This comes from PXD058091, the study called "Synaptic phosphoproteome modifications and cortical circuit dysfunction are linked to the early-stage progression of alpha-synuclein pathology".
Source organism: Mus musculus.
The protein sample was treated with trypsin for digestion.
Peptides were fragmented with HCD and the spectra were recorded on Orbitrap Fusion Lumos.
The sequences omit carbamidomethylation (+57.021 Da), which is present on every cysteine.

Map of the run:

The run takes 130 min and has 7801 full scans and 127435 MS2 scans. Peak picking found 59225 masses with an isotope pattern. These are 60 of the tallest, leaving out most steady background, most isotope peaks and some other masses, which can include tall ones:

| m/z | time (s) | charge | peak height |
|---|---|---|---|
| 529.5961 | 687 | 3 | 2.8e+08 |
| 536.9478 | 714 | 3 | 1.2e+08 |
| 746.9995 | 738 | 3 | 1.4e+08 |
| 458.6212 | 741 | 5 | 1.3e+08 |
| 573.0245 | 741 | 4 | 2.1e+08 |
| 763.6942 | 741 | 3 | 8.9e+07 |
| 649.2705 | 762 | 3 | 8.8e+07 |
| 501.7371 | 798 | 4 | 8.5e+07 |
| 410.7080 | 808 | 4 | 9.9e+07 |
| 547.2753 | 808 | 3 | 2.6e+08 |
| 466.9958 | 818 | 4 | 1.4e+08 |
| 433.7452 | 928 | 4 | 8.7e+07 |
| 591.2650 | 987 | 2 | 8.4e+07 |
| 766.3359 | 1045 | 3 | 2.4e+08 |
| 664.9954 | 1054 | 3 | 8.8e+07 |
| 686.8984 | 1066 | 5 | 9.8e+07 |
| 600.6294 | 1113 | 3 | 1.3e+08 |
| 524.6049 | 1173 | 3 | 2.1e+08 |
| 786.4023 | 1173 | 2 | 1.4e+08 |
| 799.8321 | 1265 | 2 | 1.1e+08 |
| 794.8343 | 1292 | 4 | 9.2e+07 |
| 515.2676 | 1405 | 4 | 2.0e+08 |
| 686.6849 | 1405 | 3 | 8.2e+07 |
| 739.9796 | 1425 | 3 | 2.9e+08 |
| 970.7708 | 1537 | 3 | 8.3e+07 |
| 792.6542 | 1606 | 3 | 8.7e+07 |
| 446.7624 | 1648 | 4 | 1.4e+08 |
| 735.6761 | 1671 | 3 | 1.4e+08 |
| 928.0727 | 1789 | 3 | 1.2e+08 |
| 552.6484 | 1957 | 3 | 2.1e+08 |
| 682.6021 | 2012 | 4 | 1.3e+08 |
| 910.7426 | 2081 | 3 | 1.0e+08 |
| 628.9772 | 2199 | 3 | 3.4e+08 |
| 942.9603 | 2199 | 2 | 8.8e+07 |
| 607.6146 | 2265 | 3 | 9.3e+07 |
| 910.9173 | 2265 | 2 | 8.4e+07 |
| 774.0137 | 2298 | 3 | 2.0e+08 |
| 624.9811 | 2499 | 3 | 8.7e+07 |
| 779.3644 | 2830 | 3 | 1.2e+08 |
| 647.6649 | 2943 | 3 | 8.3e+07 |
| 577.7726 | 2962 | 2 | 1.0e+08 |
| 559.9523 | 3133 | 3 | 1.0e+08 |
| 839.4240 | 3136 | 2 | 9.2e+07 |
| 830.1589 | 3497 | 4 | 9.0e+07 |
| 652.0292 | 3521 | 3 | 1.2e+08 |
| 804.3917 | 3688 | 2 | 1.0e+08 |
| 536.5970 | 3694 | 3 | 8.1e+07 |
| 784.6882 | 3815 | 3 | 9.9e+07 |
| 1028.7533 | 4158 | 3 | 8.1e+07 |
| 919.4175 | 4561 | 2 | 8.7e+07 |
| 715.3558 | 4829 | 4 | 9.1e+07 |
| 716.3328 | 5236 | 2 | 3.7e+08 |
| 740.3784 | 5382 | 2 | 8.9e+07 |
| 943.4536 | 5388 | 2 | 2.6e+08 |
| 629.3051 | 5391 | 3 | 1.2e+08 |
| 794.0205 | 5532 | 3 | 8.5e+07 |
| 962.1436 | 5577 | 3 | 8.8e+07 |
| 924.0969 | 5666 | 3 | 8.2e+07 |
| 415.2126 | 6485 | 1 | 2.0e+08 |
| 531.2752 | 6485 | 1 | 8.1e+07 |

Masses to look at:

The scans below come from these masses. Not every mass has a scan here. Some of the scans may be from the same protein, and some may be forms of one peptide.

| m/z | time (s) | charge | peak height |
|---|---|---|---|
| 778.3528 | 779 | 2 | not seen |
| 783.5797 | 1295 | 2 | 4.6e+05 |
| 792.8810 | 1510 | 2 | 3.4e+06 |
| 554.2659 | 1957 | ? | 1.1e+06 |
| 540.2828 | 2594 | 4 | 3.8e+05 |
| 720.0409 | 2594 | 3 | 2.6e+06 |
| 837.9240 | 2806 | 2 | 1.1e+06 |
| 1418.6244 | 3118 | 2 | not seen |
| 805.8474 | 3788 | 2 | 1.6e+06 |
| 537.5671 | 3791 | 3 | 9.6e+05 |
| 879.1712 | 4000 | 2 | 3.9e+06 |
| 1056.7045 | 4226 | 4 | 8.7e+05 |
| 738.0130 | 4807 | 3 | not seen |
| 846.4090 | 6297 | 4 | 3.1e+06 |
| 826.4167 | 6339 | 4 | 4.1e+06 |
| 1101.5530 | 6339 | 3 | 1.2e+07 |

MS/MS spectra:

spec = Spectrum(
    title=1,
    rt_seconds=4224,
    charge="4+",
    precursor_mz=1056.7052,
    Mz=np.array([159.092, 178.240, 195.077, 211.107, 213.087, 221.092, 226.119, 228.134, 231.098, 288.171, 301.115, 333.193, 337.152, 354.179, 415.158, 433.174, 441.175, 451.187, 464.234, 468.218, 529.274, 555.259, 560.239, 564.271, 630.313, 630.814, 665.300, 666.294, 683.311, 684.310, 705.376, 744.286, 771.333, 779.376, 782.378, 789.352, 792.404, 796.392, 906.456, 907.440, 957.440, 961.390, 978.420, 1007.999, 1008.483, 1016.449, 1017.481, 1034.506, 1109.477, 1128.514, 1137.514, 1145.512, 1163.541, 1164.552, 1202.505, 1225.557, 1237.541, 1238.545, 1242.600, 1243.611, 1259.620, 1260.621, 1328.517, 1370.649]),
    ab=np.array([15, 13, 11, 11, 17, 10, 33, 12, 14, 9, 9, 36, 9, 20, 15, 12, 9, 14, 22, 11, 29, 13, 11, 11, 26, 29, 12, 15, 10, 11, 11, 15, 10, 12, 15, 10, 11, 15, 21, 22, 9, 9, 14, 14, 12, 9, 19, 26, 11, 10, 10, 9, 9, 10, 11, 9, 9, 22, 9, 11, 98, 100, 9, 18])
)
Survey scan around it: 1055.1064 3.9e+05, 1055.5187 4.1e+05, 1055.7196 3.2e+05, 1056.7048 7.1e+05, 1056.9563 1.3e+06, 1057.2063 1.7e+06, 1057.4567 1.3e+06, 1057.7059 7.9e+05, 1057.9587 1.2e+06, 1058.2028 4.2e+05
Rank 1: YGTELNQGDMKPPS[+79.9663]YDSDEGNETEVQPQQNSQLMWK - 0.35; or YGTELNQGDMKPPSYDS[+79.9663]DEGNETEVQPQQNSQLMWK - 0.30; or YGTELNQGDMKPPSYDSDEGNET[+79.9663]EVQPQQNSQLMWK - 0.15; or YGTELNQGDMKPPSY[+79.9663]DSDEGNETEVQPQQNSQLMWK - 0.05
Identified fragments, assuming the first:
1260.621	y10 isotope
1259.620	y10
333.193	y2
630.814	y10^2+ isotope
630.313	y10^2+
1034.506	y8
464.234	y3
906.456	y7
354.179	internal QPQ
1017.481	y8-NH3
1370.649	y11-NH3
159.092	W immonium
415.158	internal NQGD
978.420	b9
451.187	b4
433.174	b4-H2O
468.218	internal PQQN
1243.611	y10-NH3 isotope
792.404	y6
1109.477	b10
705.376	y5
564.271	b5
683.311	internal PQQNSQ
221.092	b2
789.352	b7-NH3
1237.541	b11
1242.600	y10-NH3
961.390	b9-NH3
301.115	internal QGD

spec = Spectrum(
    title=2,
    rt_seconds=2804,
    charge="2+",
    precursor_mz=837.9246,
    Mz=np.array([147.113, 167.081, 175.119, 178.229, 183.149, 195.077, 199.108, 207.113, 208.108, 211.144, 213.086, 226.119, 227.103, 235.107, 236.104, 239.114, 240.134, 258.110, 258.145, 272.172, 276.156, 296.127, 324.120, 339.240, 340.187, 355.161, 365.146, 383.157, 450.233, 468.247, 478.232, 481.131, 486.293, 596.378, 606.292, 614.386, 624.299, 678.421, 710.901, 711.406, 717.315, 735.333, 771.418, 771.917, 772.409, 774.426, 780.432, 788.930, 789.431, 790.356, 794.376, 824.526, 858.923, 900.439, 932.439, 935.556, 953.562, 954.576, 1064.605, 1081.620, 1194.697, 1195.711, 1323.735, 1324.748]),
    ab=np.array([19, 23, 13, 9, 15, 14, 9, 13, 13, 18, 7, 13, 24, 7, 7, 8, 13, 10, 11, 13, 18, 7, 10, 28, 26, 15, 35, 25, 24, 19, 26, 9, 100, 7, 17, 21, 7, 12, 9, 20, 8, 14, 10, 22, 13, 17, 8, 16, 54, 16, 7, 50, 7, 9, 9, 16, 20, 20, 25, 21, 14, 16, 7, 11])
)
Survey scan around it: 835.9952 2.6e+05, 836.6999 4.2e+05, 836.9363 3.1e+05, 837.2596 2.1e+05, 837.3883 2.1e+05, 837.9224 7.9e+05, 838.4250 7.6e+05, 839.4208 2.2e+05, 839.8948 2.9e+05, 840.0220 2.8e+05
Rank 1: SS[+79.9663]PEIQEPIKPLEK - 0.80; or S[+79.9663]SPEIQEPIKPLEK - 0.20
Identified fragments, assuming the first:
486.293	y4
824.526	y7
339.240	internal PIK
340.187	internal PEI
383.157	b4-H3PO4
1064.605	y9-NH3
1081.620	y9
614.386	y5
953.562	y8
468.247	internal PEIQ
147.113	y1
276.156	y2
935.556	y8-H2O
788.930	prec-H3PO4^2+
1195.711	y10 isotope
355.161	internal QEP
1194.697	y10
678.421	internal PIKPLE
1324.748	y11 isotope
258.145	y2-H2O
481.131	b4
710.901	y12^2+
1323.735	y11
596.378	y5-H2O
624.299	b6-H3PO4

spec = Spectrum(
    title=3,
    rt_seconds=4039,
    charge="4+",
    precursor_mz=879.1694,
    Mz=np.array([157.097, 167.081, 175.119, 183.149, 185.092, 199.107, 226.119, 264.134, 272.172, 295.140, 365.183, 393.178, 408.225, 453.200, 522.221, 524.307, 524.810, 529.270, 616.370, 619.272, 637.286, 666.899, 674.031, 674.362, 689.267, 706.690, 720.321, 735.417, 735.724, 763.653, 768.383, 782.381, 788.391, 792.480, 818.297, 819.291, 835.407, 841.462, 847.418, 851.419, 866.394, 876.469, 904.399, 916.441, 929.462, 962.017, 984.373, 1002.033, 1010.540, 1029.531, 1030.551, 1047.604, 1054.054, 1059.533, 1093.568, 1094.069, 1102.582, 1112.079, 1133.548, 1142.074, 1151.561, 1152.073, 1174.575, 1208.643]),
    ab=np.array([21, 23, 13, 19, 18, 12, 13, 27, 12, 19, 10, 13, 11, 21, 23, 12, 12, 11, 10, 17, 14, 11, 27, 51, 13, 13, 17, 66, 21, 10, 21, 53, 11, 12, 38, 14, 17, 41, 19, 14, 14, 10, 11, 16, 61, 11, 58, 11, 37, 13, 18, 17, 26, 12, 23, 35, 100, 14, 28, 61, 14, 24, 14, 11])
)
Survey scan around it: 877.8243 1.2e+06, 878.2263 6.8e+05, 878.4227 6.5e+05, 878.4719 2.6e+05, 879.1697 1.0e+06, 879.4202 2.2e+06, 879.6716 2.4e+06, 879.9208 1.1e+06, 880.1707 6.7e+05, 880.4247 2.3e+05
Rank 1: QSGT[+79.9663]PPGMGAPGIPGASIVGGAGGREPSTTSGGGQLNR - 0.40; or QS[+79.9663]GTPPGMGAPGIPGASIVGGAGGREPSTTSGGGQLNR - 0.20; or other - 0.40
Identified fragments, assuming the first:
1142.074	y25^2+
929.462	y20^2+
818.297	b8-H2O
1094.069	y24^2+ isotope
1133.548	b13-H3PO4
1093.568	y24^2+
851.419	y18^2+
1174.575	y12
866.394	b10-H3PO4
1029.531	y22^2+
226.119	internal GAP
175.119	y1
1059.533	y11-H2O
788.391	y8

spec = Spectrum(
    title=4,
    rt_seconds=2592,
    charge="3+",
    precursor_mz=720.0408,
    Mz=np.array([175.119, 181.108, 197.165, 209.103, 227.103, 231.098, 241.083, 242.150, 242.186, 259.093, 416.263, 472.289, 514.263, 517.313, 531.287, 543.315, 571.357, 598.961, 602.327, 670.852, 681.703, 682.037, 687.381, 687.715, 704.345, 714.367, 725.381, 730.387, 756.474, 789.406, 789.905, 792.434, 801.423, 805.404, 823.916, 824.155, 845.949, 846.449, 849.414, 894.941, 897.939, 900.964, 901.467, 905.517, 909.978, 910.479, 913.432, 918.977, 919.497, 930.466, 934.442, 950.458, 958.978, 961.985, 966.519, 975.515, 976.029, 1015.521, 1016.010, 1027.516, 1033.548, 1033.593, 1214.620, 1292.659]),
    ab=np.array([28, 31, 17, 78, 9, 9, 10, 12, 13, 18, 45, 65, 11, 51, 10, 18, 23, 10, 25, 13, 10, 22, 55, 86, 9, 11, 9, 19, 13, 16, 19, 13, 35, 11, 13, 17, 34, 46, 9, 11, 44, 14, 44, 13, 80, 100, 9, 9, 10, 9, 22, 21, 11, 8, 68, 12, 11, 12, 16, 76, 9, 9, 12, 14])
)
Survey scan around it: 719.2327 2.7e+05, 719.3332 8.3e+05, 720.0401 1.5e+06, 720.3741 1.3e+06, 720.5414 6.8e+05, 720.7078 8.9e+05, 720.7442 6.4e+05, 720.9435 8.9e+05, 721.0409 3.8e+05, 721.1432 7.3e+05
Rank 1: KLQLERPVS[+79.9663]PEAQADLQR - 0.99
Identified fragments:
910.479	y16-H3PO4^2+ isotope
687.715	prec-H3PO4^3+ isotope
909.978	y16-H3PO4^2+
1027.516	y9
966.519	y17-H3PO4^2+
687.381	prec-H3PO4^3+
517.313	b9-H3PO4^2+
846.449	y15-H3PO4^2+ isotope
416.263	y3
801.423	y7
845.949	y15-H3PO4^2+
175.119	y1
602.327	y5
950.458	y16-NH3^2+
789.905	y14-H3PO4^2+ isotope
730.387	y6
789.406	y14-H3PO4^2+
1292.659	y12-H3PO4
242.186	b2
1015.521	y17^2+
242.150	internal LQ
958.978	y16^2+
714.367	prec-NH3^3+
514.263	y9^2+
894.941	y15^2+
805.404	b14-H2O^2+
531.287	y4
227.103	internal PE
913.432	y8-NH3
930.466	y8

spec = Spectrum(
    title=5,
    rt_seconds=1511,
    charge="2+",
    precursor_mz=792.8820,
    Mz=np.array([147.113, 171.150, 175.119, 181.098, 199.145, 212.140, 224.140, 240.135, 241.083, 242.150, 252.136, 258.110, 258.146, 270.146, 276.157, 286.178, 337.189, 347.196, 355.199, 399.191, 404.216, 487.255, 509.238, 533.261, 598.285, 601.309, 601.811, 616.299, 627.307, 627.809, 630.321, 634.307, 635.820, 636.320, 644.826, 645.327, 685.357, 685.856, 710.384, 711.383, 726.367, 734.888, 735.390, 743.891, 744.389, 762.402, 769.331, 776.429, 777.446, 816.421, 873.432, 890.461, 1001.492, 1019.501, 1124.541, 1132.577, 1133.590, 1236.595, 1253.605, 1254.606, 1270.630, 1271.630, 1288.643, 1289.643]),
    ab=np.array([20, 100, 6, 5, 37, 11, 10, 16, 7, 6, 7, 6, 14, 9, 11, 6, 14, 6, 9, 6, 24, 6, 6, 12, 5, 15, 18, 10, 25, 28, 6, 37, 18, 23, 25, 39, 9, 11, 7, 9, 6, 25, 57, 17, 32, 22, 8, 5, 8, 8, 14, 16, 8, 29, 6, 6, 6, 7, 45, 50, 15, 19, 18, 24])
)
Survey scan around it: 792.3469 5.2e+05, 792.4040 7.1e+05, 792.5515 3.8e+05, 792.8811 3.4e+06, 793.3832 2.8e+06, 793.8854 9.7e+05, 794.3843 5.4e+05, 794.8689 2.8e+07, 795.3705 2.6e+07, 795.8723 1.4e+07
Rank 1: VVSS[+79.9663]IEQKTEGAEK - 0.98
Identified fragments:
171.150	a2
634.307	y6
199.145	b2
744.389	y7-H2O
1019.501	y9
644.826	y12-H3PO4^2+
1289.643	y12-H3PO4 isotope
404.216	y4
762.402	y7
147.113	y1
1288.643	y12-H3PO4
601.811	y11-H3PO4^2+ isotope
743.891	prec-H3PO4^2+
890.461	y8
601.309	y11-H3PO4^2+
873.432	y8-NH3
258.146	y2-H2O
533.261	y5
276.157	y2
616.299	y6-H2O
355.199	b4-H3PO4
1001.492	y9-H2O
487.255	internal EQKT
258.110	internal EQ
347.196	y3
286.178	b3

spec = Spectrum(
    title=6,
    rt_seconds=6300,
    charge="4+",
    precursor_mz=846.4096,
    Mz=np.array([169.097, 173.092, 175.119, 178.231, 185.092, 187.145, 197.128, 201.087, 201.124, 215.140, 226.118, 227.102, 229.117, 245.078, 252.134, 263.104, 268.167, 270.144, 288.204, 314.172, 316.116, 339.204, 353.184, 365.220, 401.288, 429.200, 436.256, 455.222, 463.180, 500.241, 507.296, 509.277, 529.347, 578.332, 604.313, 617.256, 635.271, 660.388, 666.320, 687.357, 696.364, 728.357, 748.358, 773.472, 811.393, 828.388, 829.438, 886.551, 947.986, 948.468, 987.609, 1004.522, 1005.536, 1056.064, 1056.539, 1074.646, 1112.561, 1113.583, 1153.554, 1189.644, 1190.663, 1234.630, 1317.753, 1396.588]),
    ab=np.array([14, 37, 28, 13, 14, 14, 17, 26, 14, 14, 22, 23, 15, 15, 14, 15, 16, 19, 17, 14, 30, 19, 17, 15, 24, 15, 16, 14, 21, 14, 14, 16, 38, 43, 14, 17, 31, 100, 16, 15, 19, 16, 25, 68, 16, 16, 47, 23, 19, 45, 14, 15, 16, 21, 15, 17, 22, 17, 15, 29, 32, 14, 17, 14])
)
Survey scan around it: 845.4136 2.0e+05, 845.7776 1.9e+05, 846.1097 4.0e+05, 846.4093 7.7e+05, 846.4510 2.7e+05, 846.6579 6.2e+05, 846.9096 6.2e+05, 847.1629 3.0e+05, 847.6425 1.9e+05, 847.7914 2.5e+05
Rank 1: TAFDEAIAELDTLS[+79.9663]EESYKDSTLIMQLLR - 0.75; or TAFDEAIAELDTLSEES[+79.9663]YKDSTLIMQLLR - 0.25
Identified fragments, assuming the first:
660.388	y5
773.472	y6
529.347	y4
173.092	b2
635.271	b6
316.116	internal DEA
1189.644	y10
175.119	y1
748.358	b7
401.288	y3
886.551	y7
1112.561	y19-H3PO4^2+
463.180	internal AFDE
947.986	y16-H3PO4^2+
617.256	b6-H2O
1074.646	y9
1317.753	y11
288.204	y2
429.200	internal DEAI
1004.522	y17-H3PO4^2+
314.172	internal EAI
987.609	y8

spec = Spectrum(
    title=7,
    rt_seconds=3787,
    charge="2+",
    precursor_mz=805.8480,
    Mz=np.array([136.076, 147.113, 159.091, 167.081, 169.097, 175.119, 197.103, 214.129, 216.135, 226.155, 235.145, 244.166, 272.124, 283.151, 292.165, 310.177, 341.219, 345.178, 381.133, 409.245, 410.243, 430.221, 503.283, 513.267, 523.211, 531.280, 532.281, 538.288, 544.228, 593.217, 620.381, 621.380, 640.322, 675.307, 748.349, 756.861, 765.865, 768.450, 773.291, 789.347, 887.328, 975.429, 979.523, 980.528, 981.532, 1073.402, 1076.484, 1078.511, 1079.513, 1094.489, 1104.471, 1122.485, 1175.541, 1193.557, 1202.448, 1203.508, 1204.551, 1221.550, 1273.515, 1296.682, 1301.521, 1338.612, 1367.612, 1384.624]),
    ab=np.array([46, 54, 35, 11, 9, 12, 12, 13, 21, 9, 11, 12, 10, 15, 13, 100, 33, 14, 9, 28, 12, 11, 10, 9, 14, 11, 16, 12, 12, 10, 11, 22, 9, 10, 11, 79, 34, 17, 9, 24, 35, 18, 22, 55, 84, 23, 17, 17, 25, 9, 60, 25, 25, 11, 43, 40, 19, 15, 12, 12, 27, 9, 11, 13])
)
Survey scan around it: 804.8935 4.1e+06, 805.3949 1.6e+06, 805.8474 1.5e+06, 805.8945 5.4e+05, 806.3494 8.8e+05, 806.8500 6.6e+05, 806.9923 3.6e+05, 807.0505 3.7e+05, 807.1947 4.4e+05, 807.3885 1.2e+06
Rank 1: GRS[+79.9663]FMNNWEVYK - 0.99
Identified fragments:
310.177	y2
756.861	prec-H3PO4^2+
1104.471	b9-H3PO4
147.113	y1
136.076	Y immonium
1202.448	b9
887.328	b7
159.091	W immonium
409.245	y3
1301.521	b10
789.347	b7-H3PO4
1073.402	b8
975.429	b8-H3PO4
283.151	b3-H3PO4
292.165	y2-H2O
214.129	b2
1273.515	a10
538.288	y4
197.103	b2-NH3
430.221	b4-H3PO4
675.307	b6-H3PO4
593.217	b9-NH3^2+
773.291	b6
381.133	b3

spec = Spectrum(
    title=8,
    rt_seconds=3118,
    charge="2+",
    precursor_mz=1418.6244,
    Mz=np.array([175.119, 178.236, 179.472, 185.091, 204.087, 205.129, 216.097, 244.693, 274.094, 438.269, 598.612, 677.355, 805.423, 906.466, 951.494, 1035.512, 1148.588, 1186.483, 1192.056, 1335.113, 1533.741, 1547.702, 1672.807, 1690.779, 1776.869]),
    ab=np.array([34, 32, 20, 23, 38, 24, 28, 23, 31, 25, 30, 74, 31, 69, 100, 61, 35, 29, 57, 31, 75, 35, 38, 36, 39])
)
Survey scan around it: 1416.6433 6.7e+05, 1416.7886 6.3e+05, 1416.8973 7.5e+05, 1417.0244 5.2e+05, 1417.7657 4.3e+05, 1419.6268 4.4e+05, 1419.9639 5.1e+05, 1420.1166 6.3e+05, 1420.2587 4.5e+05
Rank 1: SQSSEGVSSLSSS[+79.9663]PSNSLETQSQSLSR - 0.35; or SQSSEGVSSLS[+79.9663]SSPSNSLETQSQSLSR - 0.10; or SQS[+79.9663]SEGVSSLSSSPSNSLETQSQSLSR - 0.10; or SQSSEGVSS[+79.9663]LSSSPSNSLETQSQSLSR - 0.10; or other - 0.35
Identified fragments, assuming the first:
1533.741	y14
677.355	y6
906.466	y8
1035.512	y9
1148.588	y10
175.119	y1
805.423	y7
216.097	b2
185.091	internal PS

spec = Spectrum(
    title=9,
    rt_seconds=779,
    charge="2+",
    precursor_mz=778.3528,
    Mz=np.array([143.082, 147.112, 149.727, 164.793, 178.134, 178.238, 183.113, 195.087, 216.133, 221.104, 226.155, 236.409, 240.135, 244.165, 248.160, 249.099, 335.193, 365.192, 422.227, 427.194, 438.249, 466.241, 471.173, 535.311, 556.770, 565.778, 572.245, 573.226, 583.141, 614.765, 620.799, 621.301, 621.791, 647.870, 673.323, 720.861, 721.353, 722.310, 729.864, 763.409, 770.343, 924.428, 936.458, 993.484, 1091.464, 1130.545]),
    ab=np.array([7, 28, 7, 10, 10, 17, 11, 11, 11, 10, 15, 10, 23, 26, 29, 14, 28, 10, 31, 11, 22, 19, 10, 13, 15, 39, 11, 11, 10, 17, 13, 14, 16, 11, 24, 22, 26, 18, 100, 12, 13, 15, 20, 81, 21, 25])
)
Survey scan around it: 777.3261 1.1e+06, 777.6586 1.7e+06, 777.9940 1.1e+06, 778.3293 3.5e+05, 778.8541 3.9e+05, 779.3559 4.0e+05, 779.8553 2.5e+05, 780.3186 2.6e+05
Rank 1: unidentified

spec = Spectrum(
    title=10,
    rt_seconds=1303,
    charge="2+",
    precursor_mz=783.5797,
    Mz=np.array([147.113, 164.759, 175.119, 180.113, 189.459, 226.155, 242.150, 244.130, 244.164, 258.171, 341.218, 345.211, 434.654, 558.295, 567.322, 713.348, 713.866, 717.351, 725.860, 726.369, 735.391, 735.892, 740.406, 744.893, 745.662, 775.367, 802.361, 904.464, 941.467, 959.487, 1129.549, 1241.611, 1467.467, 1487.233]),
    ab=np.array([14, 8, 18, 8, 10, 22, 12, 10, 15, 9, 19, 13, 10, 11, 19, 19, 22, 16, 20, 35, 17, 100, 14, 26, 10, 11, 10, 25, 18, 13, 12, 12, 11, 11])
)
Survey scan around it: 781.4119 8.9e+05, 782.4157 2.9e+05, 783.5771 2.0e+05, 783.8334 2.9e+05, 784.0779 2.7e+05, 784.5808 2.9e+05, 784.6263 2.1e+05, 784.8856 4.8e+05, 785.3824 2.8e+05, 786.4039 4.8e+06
Rank 1: no reliable match

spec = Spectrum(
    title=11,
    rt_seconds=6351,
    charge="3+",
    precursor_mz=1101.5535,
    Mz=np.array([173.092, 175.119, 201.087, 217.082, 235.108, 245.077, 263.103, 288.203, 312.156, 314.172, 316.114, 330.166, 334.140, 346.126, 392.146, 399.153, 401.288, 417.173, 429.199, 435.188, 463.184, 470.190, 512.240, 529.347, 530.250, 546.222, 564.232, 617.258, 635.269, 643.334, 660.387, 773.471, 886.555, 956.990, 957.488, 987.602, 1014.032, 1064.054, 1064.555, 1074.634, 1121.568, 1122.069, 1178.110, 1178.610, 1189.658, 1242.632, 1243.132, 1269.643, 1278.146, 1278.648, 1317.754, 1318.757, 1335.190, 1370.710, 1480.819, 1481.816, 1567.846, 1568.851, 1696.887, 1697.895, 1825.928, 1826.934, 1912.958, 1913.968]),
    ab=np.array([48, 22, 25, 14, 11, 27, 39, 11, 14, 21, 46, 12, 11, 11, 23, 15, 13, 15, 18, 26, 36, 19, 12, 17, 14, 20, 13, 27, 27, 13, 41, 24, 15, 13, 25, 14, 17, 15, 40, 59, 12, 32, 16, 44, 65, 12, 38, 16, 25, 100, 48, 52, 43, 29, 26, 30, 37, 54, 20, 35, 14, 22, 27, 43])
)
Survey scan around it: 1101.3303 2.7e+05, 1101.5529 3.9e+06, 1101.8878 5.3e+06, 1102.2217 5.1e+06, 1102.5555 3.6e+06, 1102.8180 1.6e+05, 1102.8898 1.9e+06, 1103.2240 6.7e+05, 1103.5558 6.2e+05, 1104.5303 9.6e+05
Rank 1: TAFDEAIAELDTLSEESYKDSTLIMQLLR - 0.99
Identified fragments:
1189.658	y10
1074.634	y9
1568.851	y13 isotope
1318.757	y11 isotope
1317.754	y11
173.092	b2
316.114	internal DEA
1178.610	y20^2+ isotope
1913.968	y16 isotope
660.387	y5
263.103	internal FD
1567.846	y13
463.184	internal AFDE
1697.895	y14 isotope
1481.816	y12 isotope
635.269	b6
245.077	internal DE
1912.958	y16
617.258	b6-H2O
1480.819	y12
435.188	b4
957.488	y16^2+ isotope
201.087	internal EA
1278.146	y22^2+
773.471	y6
392.146	internal FDE
175.119	y1
1826.934	y15 isotope
314.172	internal EAI
1696.887	y14
546.222	b5-H2O
429.199	internal DEAI
529.347	y4
1269.643	y22-NH3^2+
1178.110	y20^2+
886.555	y7
417.173	b4-H2O
1064.054	y18^2+
312.156	internal LDT-H2O
217.082	internal DT
1825.928	y15
987.602	y8
956.990	y16^2+
401.288	y3
564.232	b5
330.166	internal LDT
1242.632	y21^2+
1121.568	y19^2+
346.126	internal SEE
334.140	internal AFD
235.108	internal FD-CO
288.203	y2

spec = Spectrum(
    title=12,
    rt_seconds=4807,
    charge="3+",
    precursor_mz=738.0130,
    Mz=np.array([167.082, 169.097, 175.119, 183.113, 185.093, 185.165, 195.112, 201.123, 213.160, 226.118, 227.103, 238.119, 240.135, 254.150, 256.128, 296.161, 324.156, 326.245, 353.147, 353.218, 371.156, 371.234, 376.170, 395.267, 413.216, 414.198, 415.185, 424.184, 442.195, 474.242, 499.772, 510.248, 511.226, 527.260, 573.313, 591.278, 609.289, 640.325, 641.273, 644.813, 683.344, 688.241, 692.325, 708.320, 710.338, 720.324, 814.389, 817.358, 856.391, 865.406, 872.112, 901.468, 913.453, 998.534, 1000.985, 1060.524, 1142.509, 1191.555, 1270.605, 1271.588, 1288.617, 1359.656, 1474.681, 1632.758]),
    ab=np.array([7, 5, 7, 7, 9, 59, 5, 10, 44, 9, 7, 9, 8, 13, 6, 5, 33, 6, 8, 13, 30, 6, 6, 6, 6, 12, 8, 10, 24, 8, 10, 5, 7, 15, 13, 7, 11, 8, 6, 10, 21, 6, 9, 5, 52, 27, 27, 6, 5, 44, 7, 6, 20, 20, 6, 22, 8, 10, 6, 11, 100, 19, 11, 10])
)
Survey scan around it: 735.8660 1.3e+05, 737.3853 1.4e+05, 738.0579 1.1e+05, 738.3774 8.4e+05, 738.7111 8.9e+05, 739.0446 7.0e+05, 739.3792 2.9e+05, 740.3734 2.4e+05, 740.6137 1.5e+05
Rank 1: [-17.0265]-QSGT[+79.9663]PPGMGAPGIPGASIVGGAGGR - 0.75; or [-17.0265]-QS[+79.9663]GTPPGMGAPGIPGASIVGGAGGR - 0.10
Identified fragments, assuming the first:
998.534	y12
573.313	y7
499.772	y12^2+
474.242	y6
175.119	y1
1270.605	b15-H3PO4
901.468	y11
688.241	b7

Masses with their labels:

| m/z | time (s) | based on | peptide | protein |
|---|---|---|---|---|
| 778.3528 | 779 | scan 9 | not assigned | - |
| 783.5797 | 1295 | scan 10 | not assigned | - |
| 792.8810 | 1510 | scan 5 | VVSS[+79.9663]IEQKTEGAEK | Ywhaz |
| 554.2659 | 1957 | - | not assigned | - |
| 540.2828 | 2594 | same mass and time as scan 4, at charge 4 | KLQLERPVS[+79.9663]PEAQADLQR | Nhsl3 |
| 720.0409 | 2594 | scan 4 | KLQLERPVS[+79.9663]PEAQADLQR | Nhsl3 |
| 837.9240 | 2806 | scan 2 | SS[+79.9663]PEIQEPIKPLEK (site uncertain) | Relch |
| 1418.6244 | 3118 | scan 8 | SQSSEGVSSLSSS[+79.9663]PSNSLETQSQSLSR (only a guess) | Ube4b, if the peptide is right |
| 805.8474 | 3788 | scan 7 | GRS[+79.9663]FMNNWEVYK | Pfkm |
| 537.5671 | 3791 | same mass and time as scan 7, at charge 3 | GRS[+79.9663]FMNNWEVYK | Pfkm |
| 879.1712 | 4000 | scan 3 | QSGT[+79.9663]PPGMGAPGIPGASIVGGAGGREPSTTSGGGQLNR (only a guess) | Relch, if the peptide is right |
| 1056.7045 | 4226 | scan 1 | YGTELNQGDMKPPS[+79.9663]YDSDEGNETEVQPQQNSQLMWK (site uncertain) | Strn |
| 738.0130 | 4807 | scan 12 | [-17.0265]-QSGT[+79.9663]PPGMGAPGIPGASIVGGAGGR (site uncertain) | Relch |
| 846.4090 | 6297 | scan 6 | TAFDEAIAELDTLS[+79.9663]EESYKDSTLIMQLLR (site uncertain) | Ywhaz |
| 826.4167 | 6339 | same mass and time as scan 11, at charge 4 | TAFDEAIAELDTLSEESYKDSTLIMQLLR | Ywhaz |
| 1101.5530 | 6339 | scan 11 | TAFDEAIAELDTLSEESYKDSTLIMQLLR | Ywhaz |

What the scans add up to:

- Scans 2 and 12: 2 peptides of RAB11-binding protein RELCH (Relch, Q148V7). These scans cover residues 140-164 and 243-256 of its 1216 residues. Scan 3 may belong here too.
- Scans 5, 6 and 11: 2 peptides of 14-3-3 protein zeta/delta (Ywhaz, P63101). These scans cover residues 61-74 and 194-222 of its 245 residues.